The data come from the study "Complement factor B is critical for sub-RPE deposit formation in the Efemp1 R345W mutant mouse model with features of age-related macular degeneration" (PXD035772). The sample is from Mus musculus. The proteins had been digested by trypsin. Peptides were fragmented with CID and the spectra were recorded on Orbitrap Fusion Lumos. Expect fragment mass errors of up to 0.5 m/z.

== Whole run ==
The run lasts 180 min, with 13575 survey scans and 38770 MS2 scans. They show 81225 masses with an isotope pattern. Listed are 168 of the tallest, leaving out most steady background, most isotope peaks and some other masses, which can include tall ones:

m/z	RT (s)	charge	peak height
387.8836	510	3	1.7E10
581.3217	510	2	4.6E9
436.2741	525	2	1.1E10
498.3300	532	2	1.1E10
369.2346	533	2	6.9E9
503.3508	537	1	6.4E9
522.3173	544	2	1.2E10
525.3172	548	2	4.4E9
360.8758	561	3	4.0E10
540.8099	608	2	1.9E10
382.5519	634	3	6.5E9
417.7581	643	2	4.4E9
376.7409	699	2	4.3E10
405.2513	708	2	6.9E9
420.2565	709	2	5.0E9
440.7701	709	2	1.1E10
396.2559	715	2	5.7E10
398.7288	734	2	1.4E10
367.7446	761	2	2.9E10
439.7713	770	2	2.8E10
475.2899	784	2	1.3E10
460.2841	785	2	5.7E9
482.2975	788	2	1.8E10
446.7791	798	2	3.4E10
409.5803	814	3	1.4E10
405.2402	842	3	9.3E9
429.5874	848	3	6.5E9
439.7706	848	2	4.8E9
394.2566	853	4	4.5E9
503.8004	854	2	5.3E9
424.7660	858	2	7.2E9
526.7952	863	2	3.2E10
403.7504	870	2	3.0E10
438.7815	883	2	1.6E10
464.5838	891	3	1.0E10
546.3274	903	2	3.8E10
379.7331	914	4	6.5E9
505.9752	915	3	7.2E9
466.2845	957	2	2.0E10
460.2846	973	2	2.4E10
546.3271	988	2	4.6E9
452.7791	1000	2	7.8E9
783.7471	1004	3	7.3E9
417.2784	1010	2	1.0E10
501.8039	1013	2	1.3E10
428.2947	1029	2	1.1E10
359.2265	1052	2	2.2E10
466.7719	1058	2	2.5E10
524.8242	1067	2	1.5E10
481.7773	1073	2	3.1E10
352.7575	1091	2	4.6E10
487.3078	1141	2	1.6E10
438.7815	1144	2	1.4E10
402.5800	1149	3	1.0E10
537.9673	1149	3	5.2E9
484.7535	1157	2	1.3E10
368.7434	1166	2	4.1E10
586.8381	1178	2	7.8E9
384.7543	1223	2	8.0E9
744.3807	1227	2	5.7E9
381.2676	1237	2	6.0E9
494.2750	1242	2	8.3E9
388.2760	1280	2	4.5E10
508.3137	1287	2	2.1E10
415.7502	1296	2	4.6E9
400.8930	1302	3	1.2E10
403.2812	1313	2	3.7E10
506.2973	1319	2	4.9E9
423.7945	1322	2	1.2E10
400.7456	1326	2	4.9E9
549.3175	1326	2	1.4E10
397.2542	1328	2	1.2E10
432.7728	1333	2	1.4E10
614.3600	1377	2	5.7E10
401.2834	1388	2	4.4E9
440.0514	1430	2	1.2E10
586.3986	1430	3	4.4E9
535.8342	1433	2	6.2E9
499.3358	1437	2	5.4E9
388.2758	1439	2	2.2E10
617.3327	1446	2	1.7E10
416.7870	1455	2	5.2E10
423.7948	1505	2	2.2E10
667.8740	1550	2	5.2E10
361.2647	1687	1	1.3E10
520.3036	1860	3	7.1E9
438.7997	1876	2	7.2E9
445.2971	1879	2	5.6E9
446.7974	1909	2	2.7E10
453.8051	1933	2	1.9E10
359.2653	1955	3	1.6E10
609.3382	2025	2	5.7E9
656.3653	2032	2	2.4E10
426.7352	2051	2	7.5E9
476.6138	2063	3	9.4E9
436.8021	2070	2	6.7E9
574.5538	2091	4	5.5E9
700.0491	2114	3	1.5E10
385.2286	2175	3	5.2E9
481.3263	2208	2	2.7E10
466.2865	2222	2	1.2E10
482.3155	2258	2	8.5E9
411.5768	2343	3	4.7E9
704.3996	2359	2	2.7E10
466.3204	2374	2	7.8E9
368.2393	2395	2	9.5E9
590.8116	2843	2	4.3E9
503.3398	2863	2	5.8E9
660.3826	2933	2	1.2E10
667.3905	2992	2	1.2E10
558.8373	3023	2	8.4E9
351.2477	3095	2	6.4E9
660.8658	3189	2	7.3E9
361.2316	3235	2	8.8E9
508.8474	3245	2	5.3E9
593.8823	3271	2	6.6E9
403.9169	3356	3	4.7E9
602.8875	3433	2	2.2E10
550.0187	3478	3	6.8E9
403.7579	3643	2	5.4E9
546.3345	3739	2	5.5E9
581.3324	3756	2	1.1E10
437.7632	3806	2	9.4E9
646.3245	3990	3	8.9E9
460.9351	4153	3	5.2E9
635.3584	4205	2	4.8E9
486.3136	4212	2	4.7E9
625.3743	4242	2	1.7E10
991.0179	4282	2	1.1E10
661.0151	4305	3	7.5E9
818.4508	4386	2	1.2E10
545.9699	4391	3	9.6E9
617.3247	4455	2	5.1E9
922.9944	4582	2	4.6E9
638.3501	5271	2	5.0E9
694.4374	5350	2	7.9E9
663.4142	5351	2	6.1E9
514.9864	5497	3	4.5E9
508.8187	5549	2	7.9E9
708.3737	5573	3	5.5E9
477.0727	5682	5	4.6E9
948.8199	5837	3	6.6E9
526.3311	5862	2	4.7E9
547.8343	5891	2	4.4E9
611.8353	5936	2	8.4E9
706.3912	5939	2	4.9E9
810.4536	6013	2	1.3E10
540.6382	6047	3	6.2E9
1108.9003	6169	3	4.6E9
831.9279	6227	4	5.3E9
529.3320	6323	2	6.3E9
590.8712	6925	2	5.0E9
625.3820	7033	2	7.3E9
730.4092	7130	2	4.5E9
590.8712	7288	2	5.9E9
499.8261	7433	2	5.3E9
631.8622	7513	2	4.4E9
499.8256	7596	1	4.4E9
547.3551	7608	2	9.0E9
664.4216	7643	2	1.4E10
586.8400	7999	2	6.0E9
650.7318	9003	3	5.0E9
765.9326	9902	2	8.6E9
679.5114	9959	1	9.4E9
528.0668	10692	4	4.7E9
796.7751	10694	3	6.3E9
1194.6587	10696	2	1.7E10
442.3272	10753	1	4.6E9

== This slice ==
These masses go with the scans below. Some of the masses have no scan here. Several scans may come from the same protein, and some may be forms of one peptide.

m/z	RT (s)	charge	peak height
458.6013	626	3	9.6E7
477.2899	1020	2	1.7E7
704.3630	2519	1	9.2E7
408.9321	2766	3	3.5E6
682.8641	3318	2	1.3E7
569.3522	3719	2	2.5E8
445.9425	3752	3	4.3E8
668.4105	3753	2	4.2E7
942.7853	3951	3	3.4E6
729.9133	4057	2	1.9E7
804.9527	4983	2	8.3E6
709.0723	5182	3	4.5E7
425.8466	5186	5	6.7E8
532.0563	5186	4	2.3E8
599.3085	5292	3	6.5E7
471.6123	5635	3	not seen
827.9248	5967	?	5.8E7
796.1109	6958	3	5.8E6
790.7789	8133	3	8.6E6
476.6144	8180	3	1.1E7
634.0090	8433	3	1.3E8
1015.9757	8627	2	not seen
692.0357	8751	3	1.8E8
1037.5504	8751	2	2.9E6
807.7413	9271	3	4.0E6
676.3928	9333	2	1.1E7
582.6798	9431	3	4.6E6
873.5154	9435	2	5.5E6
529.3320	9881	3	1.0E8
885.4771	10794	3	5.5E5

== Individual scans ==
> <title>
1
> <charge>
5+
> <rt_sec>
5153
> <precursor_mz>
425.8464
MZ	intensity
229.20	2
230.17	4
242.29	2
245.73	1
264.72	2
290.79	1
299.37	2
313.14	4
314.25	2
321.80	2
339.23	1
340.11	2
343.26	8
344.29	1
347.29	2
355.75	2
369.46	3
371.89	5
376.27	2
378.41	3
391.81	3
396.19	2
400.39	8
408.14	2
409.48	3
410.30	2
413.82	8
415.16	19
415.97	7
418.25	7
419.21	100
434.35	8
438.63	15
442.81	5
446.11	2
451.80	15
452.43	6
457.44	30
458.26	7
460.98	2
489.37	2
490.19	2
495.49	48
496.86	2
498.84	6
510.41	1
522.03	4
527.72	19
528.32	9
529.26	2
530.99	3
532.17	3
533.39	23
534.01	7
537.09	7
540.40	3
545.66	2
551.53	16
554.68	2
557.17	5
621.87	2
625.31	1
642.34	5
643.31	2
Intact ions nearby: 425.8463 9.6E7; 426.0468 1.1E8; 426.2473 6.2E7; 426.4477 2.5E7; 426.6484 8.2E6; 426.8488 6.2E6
Fragment ions: 415.16: y8 3+ | 495.49: y10 3+ +LQ | 533.39: y11 3+ +N | 343.26: b1 +(+229.16)-I | 457.44: b2 +N | 528.32: b3 +A | 642.34: b4 +N | 451.80: y9-H2O 3+ | 458.26: b2 M+1 | 529.26: b3 M+1 | 643.31: b4 M+1
Top hit: (+229.16)-INANLQHLHLDHNK(+229.16) - 99%
From: Keratocan (Kera, O35367)

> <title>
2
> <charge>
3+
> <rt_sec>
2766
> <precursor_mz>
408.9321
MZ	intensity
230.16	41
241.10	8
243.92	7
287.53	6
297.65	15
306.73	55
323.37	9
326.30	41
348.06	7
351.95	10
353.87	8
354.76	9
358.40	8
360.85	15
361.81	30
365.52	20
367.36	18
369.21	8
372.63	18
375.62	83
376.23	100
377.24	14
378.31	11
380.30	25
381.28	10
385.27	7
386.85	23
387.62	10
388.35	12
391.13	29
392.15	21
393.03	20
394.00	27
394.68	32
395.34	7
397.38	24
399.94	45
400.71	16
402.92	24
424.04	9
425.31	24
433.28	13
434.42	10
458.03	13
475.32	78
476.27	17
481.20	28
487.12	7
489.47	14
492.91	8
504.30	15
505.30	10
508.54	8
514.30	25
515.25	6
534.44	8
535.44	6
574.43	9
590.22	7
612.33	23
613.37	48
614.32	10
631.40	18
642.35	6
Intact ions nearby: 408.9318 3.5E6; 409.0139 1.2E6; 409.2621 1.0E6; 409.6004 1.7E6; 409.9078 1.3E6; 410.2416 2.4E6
Fragment ions: 376.23: y1 +K(+229.16) | 475.32: y2 +V | 574.43: y3 +V | 631.40: y4 +G | 481.20: b3 +(+229.16)-GGH | 241.10: b3 2+ | 297.65: b4 2+ +L | 326.30: b5 2+ +G | 375.62: b6 2+ +V | 425.31: b7 2+ +V | 377.24: y1 M+1 | 476.27: y2 M+1
Top hit: (+229.16)-GGHLGVVK(+229.16) - 85%
From: Ankyrin repeat and SAM domain-containing protein 6 (Anks6, Q6GQX6)

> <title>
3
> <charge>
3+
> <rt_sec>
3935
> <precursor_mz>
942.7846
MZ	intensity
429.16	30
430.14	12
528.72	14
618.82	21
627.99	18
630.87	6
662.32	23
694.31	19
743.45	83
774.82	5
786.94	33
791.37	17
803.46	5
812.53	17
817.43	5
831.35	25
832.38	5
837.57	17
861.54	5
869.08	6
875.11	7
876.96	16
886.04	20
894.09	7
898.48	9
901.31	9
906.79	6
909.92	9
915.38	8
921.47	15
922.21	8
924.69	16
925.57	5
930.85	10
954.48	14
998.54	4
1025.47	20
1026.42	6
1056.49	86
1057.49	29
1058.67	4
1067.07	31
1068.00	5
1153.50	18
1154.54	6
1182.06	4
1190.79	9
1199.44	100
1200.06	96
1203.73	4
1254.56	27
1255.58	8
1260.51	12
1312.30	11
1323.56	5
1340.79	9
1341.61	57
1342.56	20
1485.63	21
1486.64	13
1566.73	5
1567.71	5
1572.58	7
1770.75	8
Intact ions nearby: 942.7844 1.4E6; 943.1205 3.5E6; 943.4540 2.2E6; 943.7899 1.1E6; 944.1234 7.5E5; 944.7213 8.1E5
Fragment ions: 429.16: y4 | 694.31: y7 +PPA | 831.35: y8 +H | 1056.49: y10 +PQ | 528.72: y10 2+ | 1260.51: y12 +GM(+15.99) | 630.87: y12 2+ | 1485.63: y14 +PQ | 743.45: y14 2+ | 1572.58: y15 +S | 786.94: y15 2+ | 837.57: y16 2+ +T | 901.31: y17 2+ +Q | 791.37: b5 | 954.48: b6 +Y | 1025.47: b7 +A | 1153.50: b8 +Q | 1254.56: b9 +T | 627.99: b9 2+ | 1341.61: b10 +S | 1566.73: b12 +PQ | 812.53: b13 2+ +G | 1770.75: b14 +M(+15.99) | 886.04: b14 2+ | 998.54: b16 2+ +PQ | 1067.07: b17 2+ +H | 1199.44: b20 2+ +PPA | 1312.30: b22 2+ +PQ | 1340.79: b23 2+ +G | 1323.56: b10-H2O | 774.82: b12-H2O 2+ | 803.46: b13-H2O 2+ | 876.96: b14-H2O 2+ | 1190.79: b20-H2O 2+ | 430.14: y4 M+1 | 832.38: y8 M+1 | 1026.42: b7 M+1 | 1057.49: y10 M+1 | 1154.54: b8 M+1 | 1255.58: b9 M+1 | 1342.56: b10 M+1 | 1486.64: y14 M+1 | 1567.71: b12 M+1
Top hit: (+229.16)-QQAAYYAQTSPQGM(+15.99)PQHPPAPQGQ - 99%
From: a variant or close relative of Far upstream element-binding protein 2 (Khsrp, Q3U0V1)

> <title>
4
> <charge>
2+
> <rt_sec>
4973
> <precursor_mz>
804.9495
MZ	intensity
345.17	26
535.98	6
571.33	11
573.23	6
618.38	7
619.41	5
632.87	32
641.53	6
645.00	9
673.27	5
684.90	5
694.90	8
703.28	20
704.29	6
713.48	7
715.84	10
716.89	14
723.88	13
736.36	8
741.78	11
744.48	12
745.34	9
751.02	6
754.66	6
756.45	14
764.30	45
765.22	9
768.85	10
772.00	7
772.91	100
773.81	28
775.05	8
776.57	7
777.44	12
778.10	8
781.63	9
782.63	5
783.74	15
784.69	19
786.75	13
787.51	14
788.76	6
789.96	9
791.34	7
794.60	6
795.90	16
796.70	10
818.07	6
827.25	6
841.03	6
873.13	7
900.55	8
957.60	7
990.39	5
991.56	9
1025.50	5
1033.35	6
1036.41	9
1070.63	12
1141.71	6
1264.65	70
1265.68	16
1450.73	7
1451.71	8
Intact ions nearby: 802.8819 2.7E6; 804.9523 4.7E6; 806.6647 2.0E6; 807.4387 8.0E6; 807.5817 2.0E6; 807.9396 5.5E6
Fragment ions: 957.60: y9 | 1070.63: y10 +L | 535.98: y10 2+ | 1264.65: y12 +PP | 632.87: y12 2+ | 345.17: b1 +(+229.16)-D | 1025.50: b8 | 795.90: p-H2O 2+ | 1265.68: y12 M+1
Top hit: (+229.16)-DPPLQSASPALQR - 90%
From: Cullin-7 (Cul7, Q8VE73)

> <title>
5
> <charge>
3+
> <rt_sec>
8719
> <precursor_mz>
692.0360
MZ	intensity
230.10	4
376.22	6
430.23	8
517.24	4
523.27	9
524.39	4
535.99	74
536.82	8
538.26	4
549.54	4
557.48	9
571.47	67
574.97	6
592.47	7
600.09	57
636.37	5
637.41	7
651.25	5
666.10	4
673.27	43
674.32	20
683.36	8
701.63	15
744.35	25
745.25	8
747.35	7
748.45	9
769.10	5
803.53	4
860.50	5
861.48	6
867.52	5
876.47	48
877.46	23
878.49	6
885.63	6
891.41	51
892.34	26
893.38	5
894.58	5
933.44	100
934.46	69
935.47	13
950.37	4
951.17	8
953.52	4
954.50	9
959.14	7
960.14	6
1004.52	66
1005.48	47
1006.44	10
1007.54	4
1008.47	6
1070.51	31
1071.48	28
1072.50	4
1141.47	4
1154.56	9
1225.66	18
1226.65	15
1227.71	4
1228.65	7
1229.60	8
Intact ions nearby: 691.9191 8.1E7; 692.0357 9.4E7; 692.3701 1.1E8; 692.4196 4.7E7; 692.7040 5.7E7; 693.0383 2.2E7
Fragment ions: 538.26: y4 | 651.25: y5 +L | 876.47: y7 +PQ | 933.44: y8 +G | 1070.51: y9 +H | 535.99: y9 2+ | 592.47: y10 2+ +I | 666.10: y11 2+ +F | 701.63: y12 2+ +A | 430.23: b2 +(+229.16)-AE | 673.27: b4 +QD | 744.35: b5 +A | 891.41: b6 +F | 1004.52: b7 +I | 1141.47: b8 +H | 571.47: b8 2+ | 600.09: b9 2+ +G | 769.10: b12 2+ +PQL | 950.37: b15 2+ +SYL | 803.53: b13-H2O 2+ | 674.32: b4 M+1 | 745.25: b5 M+1 | 877.46: y7 M+1 | 892.34: b6 M+1 | 934.46: y8 M+1 | 1005.48: b7 M+1
Top hit: (+229.16)-AEQDAFIHGPQLSYLR - 99%
From: Keratocan (Kera, O35367)

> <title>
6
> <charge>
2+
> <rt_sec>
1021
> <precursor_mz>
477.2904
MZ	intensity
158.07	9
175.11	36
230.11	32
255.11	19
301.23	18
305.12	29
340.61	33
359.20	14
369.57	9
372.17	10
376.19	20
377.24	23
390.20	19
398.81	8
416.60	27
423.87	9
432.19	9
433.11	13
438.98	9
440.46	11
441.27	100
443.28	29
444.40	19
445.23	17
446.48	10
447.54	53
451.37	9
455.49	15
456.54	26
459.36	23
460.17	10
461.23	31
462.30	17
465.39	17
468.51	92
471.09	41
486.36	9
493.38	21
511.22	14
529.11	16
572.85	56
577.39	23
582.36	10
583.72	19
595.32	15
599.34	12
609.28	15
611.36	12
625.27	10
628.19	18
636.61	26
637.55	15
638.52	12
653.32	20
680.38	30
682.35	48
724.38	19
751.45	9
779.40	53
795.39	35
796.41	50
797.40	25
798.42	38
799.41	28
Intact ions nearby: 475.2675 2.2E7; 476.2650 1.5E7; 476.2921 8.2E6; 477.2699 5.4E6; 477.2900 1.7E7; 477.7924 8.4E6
Fragment ions: 175.11: y1 +R | 511.22: y5 | 582.36: y6 +A | 653.32: y7 +A | 301.23: b1 +(+229.16)-A | 372.17: b2 +A | 443.28: b3 +A | 611.36: b5 +PA | 682.35: b6 +A | 779.40: b7 +P | 158.07: y1-NH3 | 255.11: y2-NH3 | 468.51: p-H2O 2+
Top hit: (+229.16)-AAAPAAPR - 80%
From: Tectonic-3 (Tctn3, Q8R2Q6), if the peptide is right

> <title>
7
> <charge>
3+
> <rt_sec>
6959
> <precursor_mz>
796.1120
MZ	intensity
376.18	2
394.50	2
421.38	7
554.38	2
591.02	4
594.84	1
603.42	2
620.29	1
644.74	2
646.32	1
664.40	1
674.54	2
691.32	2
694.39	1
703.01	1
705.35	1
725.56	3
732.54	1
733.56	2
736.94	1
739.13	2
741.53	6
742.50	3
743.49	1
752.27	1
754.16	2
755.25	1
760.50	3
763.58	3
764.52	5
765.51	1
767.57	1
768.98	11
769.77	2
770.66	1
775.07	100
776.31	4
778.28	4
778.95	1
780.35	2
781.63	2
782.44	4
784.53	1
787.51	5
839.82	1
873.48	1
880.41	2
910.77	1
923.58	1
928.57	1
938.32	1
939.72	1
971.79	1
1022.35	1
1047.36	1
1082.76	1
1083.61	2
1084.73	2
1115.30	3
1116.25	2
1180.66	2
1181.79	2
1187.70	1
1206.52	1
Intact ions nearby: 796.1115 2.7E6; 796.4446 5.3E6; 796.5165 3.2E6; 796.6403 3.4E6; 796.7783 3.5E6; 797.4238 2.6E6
Fragment ions: 421.38: y5 2+ | 1180.66: y8 +PLE | 591.02: y8 2+ | 754.16: y12 2+ | 764.52: b13-H2O 2+ | 1181.79: y8 M+1
Top hit: (+229.16)-NTNSSM(+15.99)GPATPLEVPLRK(+229.16) - 90%
From: Tudor and KH domain-containing protein (Tdrkh, Q80VL1)

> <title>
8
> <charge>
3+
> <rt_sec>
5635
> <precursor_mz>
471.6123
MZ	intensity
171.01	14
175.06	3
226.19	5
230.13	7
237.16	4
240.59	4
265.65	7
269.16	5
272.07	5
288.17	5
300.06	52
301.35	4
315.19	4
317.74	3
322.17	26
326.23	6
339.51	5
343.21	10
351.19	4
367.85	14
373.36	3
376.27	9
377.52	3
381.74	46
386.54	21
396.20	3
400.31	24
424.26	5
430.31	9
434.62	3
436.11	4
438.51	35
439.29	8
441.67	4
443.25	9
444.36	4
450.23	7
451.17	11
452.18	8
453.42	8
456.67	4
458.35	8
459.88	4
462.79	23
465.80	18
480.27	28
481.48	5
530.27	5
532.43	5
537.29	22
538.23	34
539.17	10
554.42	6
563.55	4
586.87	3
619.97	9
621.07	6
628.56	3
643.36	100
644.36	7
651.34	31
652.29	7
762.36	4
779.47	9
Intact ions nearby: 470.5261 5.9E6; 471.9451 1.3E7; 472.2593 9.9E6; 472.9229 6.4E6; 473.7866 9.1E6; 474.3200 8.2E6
Compared with scan 5, this peptide measures about 661.27 Da lighter. The peaks in common include that scan's y4 and y5. Shifted by that mass, divided by the ion's charge: that scan's b7 to 343.21 (b1 here), b8 to 480.27 (b2 here), b15 2+ to 619.97 (b9 2+ here).
Fragment ions: 175.06: y1 +R | 288.17: y2 +L | 451.17: y3 +Y | 538.23: y4 +S | 651.34: y5 +L | 326.23: y5 2+ | 779.47: y6 +Q | 343.21: b1 +(+229.16)-I | 480.27: b2 +H | 537.29: b3 +G | 762.36: b5 +PQ | 381.74: b5 2+ | 619.97: b9 2+ | 315.19: a1 | 438.51: b6 2+ or y7 2+ | 465.80: p-H2O 3+ | 539.17: y4 M+1 | 652.29: y5 M+1
Top hit: (+229.16)-IHGPQLSYLR - 99%
From: Keratocan (Kera, O35367)

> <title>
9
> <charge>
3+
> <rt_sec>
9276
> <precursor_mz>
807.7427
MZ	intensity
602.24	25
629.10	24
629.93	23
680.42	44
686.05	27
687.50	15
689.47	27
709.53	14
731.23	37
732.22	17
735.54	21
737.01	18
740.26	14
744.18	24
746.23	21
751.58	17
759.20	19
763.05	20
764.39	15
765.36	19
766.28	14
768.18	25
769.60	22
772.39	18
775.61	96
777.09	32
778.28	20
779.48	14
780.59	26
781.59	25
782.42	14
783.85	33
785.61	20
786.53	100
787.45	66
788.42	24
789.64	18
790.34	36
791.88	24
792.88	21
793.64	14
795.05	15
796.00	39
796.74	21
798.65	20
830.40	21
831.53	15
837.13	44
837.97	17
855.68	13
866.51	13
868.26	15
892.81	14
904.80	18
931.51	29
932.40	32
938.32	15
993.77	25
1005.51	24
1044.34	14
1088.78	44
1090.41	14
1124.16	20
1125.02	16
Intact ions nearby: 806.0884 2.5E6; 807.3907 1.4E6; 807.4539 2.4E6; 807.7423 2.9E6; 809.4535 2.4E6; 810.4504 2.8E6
Fragment ions: no assignments
Top hit: no reliable match

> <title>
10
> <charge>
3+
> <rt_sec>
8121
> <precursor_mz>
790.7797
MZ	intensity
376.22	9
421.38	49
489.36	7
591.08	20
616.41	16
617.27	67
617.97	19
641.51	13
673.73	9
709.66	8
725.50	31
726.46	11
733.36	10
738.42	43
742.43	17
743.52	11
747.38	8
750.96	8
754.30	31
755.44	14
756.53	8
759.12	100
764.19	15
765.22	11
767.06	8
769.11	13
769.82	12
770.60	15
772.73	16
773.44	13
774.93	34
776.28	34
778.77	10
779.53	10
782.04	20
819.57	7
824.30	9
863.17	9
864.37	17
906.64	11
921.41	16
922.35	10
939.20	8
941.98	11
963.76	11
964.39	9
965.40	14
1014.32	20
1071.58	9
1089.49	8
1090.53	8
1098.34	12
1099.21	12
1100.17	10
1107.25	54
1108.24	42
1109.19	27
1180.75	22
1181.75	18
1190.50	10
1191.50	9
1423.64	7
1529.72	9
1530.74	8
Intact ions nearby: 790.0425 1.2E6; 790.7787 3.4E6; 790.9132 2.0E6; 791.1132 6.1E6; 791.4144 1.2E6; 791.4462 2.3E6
Against scan 7, this peptide measures about 16.00 Da lighter. Shared peaks include that scan's y5 2+, y8, y8 2+ and y12 2+.
Fragment ions: 376.22: y1 +K(+229.16) | 742.43: y4 +PLR | 421.38: y5 2+ +V | 1180.75: y8 +PLE | 591.08: y8 2+ | 641.51: y9 2+ +T | 725.50: y11 2+ +PA | 754.30: y12 2+ +G | 819.57: y13 2+ +M | 863.17: y14 2+ +S | 906.64: y15 2+ +S | 963.76: y16 2+ +N | 1014.32: y17 2+ +T | 733.36: b5 | 864.37: b6 +M | 921.41: b7 +G | 1089.49: b9 +PA | 1190.50: b10 +T | 1529.72: b13 +PLE | 1071.58: b9-H2O | 743.52: y4 M+1 | 922.35: b7 M+1 | 1181.75: y8 M+1 | 1191.50: b10 M+1 | 1530.74: b13 M+1
Top hit: (+229.16)-NTNSSMGPATPLEVPLRK(+229.16) - 99%
From: Tudor and KH domain-containing protein (Tdrkh, Q80VL1)

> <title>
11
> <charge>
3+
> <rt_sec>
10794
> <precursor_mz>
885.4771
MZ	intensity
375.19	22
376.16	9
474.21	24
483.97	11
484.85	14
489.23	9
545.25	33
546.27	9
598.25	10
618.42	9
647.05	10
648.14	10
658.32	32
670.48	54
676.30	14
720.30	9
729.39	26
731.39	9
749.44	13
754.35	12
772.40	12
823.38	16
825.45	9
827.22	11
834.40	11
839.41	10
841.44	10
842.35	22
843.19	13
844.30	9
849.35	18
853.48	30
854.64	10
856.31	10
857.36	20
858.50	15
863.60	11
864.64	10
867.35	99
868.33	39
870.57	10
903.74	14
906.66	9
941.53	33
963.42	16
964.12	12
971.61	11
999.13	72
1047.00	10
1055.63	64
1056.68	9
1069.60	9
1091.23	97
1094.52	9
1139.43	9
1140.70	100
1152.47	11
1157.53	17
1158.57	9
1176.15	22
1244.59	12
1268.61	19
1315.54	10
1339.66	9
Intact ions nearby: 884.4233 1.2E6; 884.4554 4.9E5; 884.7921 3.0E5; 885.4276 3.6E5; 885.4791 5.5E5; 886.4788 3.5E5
Fragment ions: 375.19: y3 +AER | 474.21: y4 +V | 545.25: y5 +A | 658.32: y6 +L | 971.61: y9 +ELA | 1157.53: y11 +GE | 1244.59: y12 +S | 1315.54: y13 +A | 857.36: y17 2+ | 941.53: b6 | 1069.60: b7 +Q | 1268.61: b9 +AQ | 1339.66: b10 +A | 670.48: b10 2+ | 999.13: b17 2+ | 1055.63: b18 2+ +L | 1091.23: b19 2+ +A | 1176.15: b21 2+ +VA | 729.39: y7 or b4 | 825.45: b5-NH3 or y8-NH3 | 963.42: y19 2+ or b16 2+ | 1140.70: b20 2+ or b8 | 546.27: y5 M+1 | 1158.57: y11 M+1
Top hit: (+229.16)-ELQELVQAQAASGEELALAVAER - 98%
From: Retinaldehyde-binding protein 1 (Rlbp1, Q9Z275)

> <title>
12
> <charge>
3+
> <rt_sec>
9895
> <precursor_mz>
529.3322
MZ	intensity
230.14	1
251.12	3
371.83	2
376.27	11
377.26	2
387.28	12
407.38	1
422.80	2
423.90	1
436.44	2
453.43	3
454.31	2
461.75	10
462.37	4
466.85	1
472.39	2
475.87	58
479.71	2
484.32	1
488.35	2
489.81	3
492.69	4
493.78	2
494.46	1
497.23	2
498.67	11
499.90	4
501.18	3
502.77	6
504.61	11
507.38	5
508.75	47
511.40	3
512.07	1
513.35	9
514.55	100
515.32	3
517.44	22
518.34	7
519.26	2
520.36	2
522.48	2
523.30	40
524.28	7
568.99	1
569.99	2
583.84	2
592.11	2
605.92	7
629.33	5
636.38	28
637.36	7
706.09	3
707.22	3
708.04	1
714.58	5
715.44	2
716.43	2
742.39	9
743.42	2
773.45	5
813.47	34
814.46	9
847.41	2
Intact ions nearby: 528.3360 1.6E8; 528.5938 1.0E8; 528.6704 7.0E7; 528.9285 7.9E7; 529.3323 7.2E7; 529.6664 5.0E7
Fragment ions: 376.27: y1 +K(+229.16) | 523.30: y2 +F | 636.38: y3 +L | 773.45: y4 +H | 387.28: y4 2+ | 422.80: y5 2+ +A | 629.33: b5 | 742.39: b6 +I | 813.47: b7 +A | 475.87: b8 2+ +H | 605.92: b10 2+ +LF | 377.26: y1 M+1 | 524.28: y2 M+1 | 637.36: y3 M+1 | 743.42: b6 M+1 | 814.46: b7 M+1
Top hit: (+229.16)-ALTGGIAHLFK(+229.16) - 95%
From: Dihydrolipoyl dehydrogenase, mitochondrial (Dld, O08749)

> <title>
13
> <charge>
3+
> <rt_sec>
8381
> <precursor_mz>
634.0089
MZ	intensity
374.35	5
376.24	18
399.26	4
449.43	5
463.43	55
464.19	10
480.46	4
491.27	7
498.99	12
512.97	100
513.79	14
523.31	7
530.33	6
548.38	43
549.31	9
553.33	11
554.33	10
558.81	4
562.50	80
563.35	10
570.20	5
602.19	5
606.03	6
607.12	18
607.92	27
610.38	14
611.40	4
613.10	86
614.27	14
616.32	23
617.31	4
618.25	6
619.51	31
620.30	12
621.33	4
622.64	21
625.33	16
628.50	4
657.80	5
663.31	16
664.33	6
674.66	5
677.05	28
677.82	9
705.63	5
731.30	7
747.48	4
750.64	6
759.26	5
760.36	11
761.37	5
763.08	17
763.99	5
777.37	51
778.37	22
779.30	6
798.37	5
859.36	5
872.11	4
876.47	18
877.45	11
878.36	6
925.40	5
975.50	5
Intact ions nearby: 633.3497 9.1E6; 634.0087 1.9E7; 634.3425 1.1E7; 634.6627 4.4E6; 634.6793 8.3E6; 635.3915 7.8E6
Fragment ions: 376.24: y1 +K(+229.16) | 491.27: y2 +D | 548.38: y3 +G | 663.31: y4 +D | 777.37: y5 +N | 876.47: y6 +V | 975.50: y7 +V | 553.33: b2 +(+229.16)-HW | 925.40: b5 +PFQ | 463.43: b5 2+ | 512.97: b6 2+ +V | 562.50: b7 2+ +V | 619.51: b8 2+ +N | 677.05: b9 2+ +D | 763.08: b11 2+ +GD | 530.33: y3-H2O | 760.36: y5-NH3 | 610.38: b8-H2O 2+ | 549.31: y3 M+1 | 664.33: y4 M+1 | 761.37: y5-NH3 M+1 | 778.37: y5 M+1 | 877.45: y6 M+1
Top hit: (+229.16)-HWPFQVVNDGDK(+229.16) - 99%
From: Heat shock 70 kDa protein 1A (Hspa1a, Q61696) (or a close relative)

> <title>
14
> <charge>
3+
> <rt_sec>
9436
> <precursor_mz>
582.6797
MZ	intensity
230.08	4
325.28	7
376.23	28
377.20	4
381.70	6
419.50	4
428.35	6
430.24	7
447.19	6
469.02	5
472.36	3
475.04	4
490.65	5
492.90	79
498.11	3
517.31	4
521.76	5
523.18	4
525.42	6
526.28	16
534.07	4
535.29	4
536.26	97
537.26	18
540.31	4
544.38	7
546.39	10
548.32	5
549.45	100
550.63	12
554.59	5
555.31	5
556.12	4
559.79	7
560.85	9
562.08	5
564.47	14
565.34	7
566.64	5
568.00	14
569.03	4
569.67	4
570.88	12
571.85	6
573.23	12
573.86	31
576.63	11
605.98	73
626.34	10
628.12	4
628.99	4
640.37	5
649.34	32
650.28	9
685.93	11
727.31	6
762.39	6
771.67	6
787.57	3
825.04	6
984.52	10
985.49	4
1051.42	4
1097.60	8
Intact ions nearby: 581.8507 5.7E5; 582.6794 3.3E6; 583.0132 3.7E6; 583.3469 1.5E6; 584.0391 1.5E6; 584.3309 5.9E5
Fragment ions: 376.23: y1 +K(+229.16) | 536.26: y2 +C(+57.02) | 649.34: y3 +I | 762.39: y4 +L | 381.70: y4 2+ | 560.85: y7 2+ +TQE | 430.24: b2 +(+229.16)-SI | 626.34: b4 +PV | 428.35: b6 2+ +TQ | 984.52: b7 +E | 492.90: b7 2+ | 1097.60: b8 +L | 549.45: b8 2+ | 605.98: b9 2+ +I | 685.93: b10 2+ +C(+57.02) | 540.31: b8-H2O 2+ | 576.63: p-H2O 3+ | 377.20: y1 M+1 | 537.26: y2 M+1 | 650.28: y3 M+1 | 985.49: b7 M+1
Top hit: (+229.16)-SIPVTQELIC(+57.02)K(+229.16) - 99%
From: Inositol 1,4,5-trisphosphate-gated calcium channel ITPR1 (Itpr1, P11881)

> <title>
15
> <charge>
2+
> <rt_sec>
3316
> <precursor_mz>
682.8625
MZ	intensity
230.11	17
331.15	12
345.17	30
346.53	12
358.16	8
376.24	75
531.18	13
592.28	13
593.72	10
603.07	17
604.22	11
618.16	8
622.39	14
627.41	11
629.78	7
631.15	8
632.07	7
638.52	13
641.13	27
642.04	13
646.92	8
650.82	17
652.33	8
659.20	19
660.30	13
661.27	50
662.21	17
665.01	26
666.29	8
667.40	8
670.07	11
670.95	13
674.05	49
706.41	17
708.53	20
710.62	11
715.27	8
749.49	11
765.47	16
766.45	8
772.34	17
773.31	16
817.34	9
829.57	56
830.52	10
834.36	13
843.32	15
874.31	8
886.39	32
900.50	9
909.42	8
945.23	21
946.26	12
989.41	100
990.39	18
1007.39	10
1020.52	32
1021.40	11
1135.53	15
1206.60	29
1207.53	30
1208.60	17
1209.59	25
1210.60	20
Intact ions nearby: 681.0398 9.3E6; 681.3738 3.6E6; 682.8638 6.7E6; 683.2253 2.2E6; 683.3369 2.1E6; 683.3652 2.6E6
Fragment ions: 376.24: y1 +K(+229.16) | 592.28: y3 +TD | 706.41: y4 +N | 834.36: y5 +Q | 1020.52: y6 +W | 345.17: b1 +(+229.16)-D | 531.18: b2 +W | 659.20: b3 +Q | 874.31: b5 +NT | 989.41: b6 +D | 358.16: y1-H2O | 674.05: p-H2O 2+ | 990.39: b6 M+1 | 1021.40: y6 M+1
Top hit: (+229.16)-DWQNTDK(+229.16) - 99%
From: Arylsulfatase K (Arsk, Q9D2L1)

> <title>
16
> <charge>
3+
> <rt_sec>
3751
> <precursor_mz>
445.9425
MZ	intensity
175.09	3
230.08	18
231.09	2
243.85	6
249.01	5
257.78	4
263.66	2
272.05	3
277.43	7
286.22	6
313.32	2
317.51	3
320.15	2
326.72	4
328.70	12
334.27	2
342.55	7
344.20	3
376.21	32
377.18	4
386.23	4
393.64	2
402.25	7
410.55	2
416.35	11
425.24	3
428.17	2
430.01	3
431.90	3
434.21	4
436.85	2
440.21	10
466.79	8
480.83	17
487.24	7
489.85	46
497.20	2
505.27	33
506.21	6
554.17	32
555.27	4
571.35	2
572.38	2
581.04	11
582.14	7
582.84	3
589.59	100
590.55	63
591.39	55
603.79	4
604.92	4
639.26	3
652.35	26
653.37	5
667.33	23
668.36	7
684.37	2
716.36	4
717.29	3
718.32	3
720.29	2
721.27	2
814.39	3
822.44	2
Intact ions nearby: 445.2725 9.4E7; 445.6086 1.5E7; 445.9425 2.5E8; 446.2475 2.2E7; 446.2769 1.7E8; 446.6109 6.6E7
Fragment ions: 376.21: y1 +K(+229.16) | 505.27: y2 +E | 652.35: y3 +F | 822.44: y5 +GL | 386.23: b1 +(+229.16)-R | 571.35: b3 +QG | 684.37: b4 +L | 416.35: b5 2+ +F | 480.83: b6 2+ +E | 487.24: y2-H2O | 667.33: b4-NH3 | 440.21: p-H2O 3+ | 377.18: y1 M+1 | 506.21: y2 M+1 | 653.37: y3 M+1 | 668.36: b4-NH3 M+1
Top hit: (+229.16)-RQGLFEK(+229.16) - 99%
From: Echinoderm microtubule-associated protein-like 2 (Eml2, Q7TNG5)

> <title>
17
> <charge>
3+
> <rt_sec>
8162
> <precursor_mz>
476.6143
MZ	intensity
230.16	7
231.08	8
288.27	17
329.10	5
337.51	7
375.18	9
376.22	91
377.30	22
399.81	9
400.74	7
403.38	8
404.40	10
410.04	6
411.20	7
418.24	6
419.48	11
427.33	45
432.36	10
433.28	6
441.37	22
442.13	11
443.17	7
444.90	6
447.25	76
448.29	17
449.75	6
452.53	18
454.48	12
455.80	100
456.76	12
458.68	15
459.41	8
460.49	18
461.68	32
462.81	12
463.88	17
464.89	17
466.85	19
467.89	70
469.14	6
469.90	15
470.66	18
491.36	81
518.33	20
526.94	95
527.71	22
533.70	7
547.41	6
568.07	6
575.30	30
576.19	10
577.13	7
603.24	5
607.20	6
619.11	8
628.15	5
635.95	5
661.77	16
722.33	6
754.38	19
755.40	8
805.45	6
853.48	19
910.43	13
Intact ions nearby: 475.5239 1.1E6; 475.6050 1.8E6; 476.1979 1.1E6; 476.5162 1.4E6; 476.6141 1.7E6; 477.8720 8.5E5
Fragment ions: 376.22: y1 +K(+229.16) | 447.25: y2 +A | 518.33: y3 +A | 575.30: y4 +G | 288.27: y4 2+ | 411.20: y6 2+ +FV | 607.20: b3 +(+229.16)-ETF | 754.38: b4 +F | 853.48: b5 +V | 427.33: b5 2+ | 910.43: b6 +G | 455.80: b6 2+ | 491.36: b7 2+ +A | 526.94: b8 2+ +A | 418.24: b5-H2O 2+ | 470.66: p-H2O 3+ | 377.30: y1 M+1 | 448.29: y2 M+1 | 576.19: y4 M+1 | 755.40: b4 M+1
Top hit: (+229.16)-ETFFVGAAK(+229.16) - 99%
From: Fas apoptotic inhibitory molecule 1 (Faim, Q9WUD8)

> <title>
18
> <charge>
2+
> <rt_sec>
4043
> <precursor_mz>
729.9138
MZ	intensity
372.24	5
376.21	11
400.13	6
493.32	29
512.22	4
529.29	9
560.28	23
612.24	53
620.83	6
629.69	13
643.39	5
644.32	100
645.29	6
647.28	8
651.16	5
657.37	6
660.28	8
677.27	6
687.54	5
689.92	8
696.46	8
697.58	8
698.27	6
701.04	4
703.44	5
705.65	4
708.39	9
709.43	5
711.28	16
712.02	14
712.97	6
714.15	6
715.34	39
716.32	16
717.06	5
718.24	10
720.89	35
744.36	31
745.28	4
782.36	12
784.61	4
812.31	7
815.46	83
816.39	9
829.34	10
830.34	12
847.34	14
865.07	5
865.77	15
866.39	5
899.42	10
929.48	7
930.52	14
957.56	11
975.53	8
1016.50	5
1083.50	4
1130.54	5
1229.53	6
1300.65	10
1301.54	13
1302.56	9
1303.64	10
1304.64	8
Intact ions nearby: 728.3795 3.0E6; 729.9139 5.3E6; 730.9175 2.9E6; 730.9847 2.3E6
Fragment ions: 376.21: y1 +K(+229.16) | 560.28: y3 +PS | 647.28: y4 +S | 744.36: y5 +P | 815.46: y6 +A | 930.52: y7 +D | 400.13: b2 +(+229.16)-GL | 529.29: b3 +E | 644.32: b4 +D | 715.34: b5 +A | 812.31: b6 +P | 899.42: b7 +S | 1083.50: b9 +PS | 512.22: b3-NH3 | 372.24: a2 | 720.89: p-H2O 2+ | 645.29: b4 M+1 | 716.32: b5 M+1 | 745.28: y5 M+1 | 816.39: y6 M+1
Top hit: (+229.16)-GLEDAPSPSK(+229.16) - 99%
From: Testis-specific Y-encoded-like protein 4 (Tspyl4, Q8VD63)

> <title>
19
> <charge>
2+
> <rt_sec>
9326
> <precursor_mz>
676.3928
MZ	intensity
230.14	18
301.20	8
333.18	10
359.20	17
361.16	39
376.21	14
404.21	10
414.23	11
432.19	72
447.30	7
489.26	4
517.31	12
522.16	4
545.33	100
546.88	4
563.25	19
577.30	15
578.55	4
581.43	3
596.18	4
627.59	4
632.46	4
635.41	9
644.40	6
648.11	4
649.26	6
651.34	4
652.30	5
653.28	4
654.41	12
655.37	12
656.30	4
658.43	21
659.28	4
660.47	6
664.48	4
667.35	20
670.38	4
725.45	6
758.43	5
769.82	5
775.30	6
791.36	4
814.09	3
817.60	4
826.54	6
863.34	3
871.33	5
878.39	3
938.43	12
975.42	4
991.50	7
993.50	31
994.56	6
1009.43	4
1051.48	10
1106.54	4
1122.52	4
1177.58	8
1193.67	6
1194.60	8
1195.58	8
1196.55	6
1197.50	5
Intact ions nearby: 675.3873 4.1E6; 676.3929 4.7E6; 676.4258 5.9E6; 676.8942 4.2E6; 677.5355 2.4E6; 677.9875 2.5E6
Fragment ions: 359.20: y3 +LAR | 775.30: y7 | 938.43: y8 +Y | 1051.48: y9 +I | 301.20: b1 +(+229.16)-A | 414.23: b2 +I | 577.30: b3 +Y | 791.36: b5 +TL | 878.39: b6 +S | 993.50: b7 +D | 1106.54: b8 +L | 1177.58: b9 +A | 758.43: y7-NH3 | 517.31: y9-H2O 2+ | 660.47: b4-H2O | 975.42: b7-H2O | 667.35: p-H2O 2+ | 994.56: b7 M+1
Top hit: (+229.16)-AIYTLSDLAR - 99%
From: General transcription factor IIIC, polypeptide 3 (Gtf3c3, Q3TMP1)

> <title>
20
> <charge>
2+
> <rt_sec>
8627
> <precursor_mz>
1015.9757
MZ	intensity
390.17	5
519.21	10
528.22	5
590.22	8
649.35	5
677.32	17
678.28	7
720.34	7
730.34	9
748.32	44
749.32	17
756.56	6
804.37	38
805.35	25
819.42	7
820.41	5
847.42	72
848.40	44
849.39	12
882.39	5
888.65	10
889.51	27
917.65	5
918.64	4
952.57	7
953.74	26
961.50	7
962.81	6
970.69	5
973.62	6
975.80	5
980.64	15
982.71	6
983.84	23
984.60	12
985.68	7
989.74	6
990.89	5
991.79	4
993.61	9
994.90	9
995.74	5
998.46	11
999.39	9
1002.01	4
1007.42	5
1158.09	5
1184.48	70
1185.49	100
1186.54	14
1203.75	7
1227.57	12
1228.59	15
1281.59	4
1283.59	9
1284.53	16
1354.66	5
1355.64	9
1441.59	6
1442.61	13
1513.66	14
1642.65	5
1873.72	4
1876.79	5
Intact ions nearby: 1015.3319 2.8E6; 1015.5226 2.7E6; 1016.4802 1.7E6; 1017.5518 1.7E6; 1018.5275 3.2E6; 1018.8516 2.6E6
Fragment ions: 528.22: y3 +W(+3.99)YR | 804.37: y5 +FE | 1184.48: y9 | 1283.59: y10 +V | 1354.66: y11 +A | 1441.59: y12 +S | 390.17: b1 +(+229.16)-C(+57.02) | 519.21: b2 +E | 590.22: b3 +A | 677.32: b4 +S | 748.32: b5 +A | 847.42: b6 +V | 1227.57: b10 | 998.46: y7-H2O | 730.34: b5-H2O | 649.35: a4 | 720.34: a5 | 819.42: a6 | 678.28: b4 M+1 | 749.32: b5 M+1 | 805.35: y5 M+1 | 848.40: b6 M+1
Top hit: (+229.16)-C(+57.02)EASAVPAPDFEW(+3.99)YR - 85%
From: Limbic system-associated membrane protein (Lsamp, Q8BLK3)

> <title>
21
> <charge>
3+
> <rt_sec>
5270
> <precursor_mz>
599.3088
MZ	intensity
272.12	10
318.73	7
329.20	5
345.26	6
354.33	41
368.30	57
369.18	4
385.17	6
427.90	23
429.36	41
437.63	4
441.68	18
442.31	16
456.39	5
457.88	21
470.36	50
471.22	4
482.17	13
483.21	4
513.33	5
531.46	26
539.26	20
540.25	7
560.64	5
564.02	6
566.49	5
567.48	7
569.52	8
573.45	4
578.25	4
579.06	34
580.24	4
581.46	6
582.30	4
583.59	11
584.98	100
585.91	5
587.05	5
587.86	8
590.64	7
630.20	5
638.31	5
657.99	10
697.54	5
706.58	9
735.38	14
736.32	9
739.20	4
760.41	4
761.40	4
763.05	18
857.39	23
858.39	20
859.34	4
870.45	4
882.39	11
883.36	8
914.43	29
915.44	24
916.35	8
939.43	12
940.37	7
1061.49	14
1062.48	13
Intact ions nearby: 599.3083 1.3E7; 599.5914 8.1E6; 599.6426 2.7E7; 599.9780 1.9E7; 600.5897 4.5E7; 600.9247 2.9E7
Fragment ions: 272.12: y2 +PR | 385.17: y3 +L | 513.33: y4 +Q | 760.41: y6 +C(+57.02)S | 857.39: y7 +P | 429.36: y7 2+ | 914.43: y8 +G | 457.88: y8 2+ | 1061.49: y9 +F | 531.46: y9 2+ | 657.99: y12 2+ +GPV | 345.26: b1 +(+229.16)-D | 482.17: b2 +H | 539.26: b3 +G | 318.73: b4 2+ +P | 735.38: b5 +V | 368.30: b5 2+ | 882.39: b6 +F | 441.68: b6 2+ | 939.43: b7 +G | 470.36: b7 2+ | 706.58: b11 2+ | 763.05: b12 2+ +L | 483.21: b2 M+1 | 540.25: b3 M+1 | 736.32: b5 M+1 | 940.37: b7 M+1
Top hit: (+229.16)-DHGPVFGPC(+57.02)SQLPR - 99%
From: Retinaldehyde-binding protein 1 (Rlbp1, Q9Z275)

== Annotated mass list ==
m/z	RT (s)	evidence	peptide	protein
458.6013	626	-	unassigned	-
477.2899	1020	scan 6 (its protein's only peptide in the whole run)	(+229.16)-AAAPAAPR (uncertain)	Tctn3, if the peptide is right (rests on one peptide)
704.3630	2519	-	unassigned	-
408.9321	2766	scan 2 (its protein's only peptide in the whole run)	(+229.16)-GGHLGVVK(+229.16)	Anks6 (rests on one peptide)
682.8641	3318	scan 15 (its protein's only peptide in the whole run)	(+229.16)-DWQNTDK(+229.16)	Arsk (rests on one peptide)
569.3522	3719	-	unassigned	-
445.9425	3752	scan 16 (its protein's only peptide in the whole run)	(+229.16)-RQGLFEK(+229.16)	Eml2 (rests on one peptide)
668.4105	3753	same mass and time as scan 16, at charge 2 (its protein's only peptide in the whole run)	(+229.16)-RQGLFEK(+229.16)	Eml2 (rests on one peptide)
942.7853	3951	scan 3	(+229.16)-QQAAYYAQTSPQGM(+15.99)PQHPPAPQGQ	a variant or close relative of Khsrp
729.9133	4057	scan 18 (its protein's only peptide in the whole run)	(+229.16)-GLEDAPSPSK(+229.16)	Tspyl4 (rests on one peptide)
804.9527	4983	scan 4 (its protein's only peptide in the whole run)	(+229.16)-DPPLQSASPALQR	Cul7 (rests on one peptide)
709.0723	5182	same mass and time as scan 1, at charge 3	(+229.16)-INANLQHLHLDHNK(+229.16)	Kera
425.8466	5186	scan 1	(+229.16)-INANLQHLHLDHNK(+229.16)	Kera
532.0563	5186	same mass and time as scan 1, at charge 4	(+229.16)-INANLQHLHLDHNK(+229.16)	Kera
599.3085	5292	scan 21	(+229.16)-DHGPVFGPC(+57.02)SQLPR	Rlbp1
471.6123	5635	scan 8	(+229.16)-IHGPQLSYLR	Kera
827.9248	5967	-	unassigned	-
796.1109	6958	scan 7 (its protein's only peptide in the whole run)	(+229.16)-NTNSSM(+15.99)GPATPLEVPLRK(+229.16)	Tdrkh (rests on one peptide)
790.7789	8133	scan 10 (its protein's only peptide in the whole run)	(+229.16)-NTNSSMGPATPLEVPLRK(+229.16)	Tdrkh (rests on one peptide)
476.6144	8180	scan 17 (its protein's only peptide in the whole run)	(+229.16)-ETFFVGAAK(+229.16)	Faim (rests on one peptide)
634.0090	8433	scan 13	(+229.16)-HWPFQVVNDGDK(+229.16)	Hspa1a (or a close relative)
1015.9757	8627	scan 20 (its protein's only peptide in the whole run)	(+229.16)-C(+57.02)EASAVPAPDFEW(+3.99)YR	Lsamp (rests on one peptide)
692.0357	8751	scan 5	(+229.16)-AEQDAFIHGPQLSYLR	Kera
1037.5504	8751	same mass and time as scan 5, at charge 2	(+229.16)-AEQDAFIHGPQLSYLR	Kera
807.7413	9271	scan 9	unassigned	-
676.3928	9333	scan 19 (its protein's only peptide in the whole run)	(+229.16)-AIYTLSDLAR	Gtf3c3 (rests on one peptide)
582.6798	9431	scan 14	(+229.16)-SIPVTQELIC(+57.02)K(+229.16)	Itpr1
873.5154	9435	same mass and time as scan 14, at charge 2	(+229.16)-SIPVTQELIC(+57.02)K(+229.16)	Itpr1
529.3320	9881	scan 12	(+229.16)-ALTGGIAHLFK(+229.16)	Dld
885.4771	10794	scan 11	(+229.16)-ELQELVQAQAASGEELALAVAER	Rlbp1

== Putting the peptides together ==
- Scans 1, 5 and 8: 3 peptides of Keratocan (Kera, O35367). These scans cover residues 281-294 and 310-325 of its 351 residues.
- Scans 11 and 21: 2 peptides of Retinaldehyde-binding protein 1 (Rlbp1, Q9Z275). These scans cover residues 29-42 and 65-87 of its 317 residues.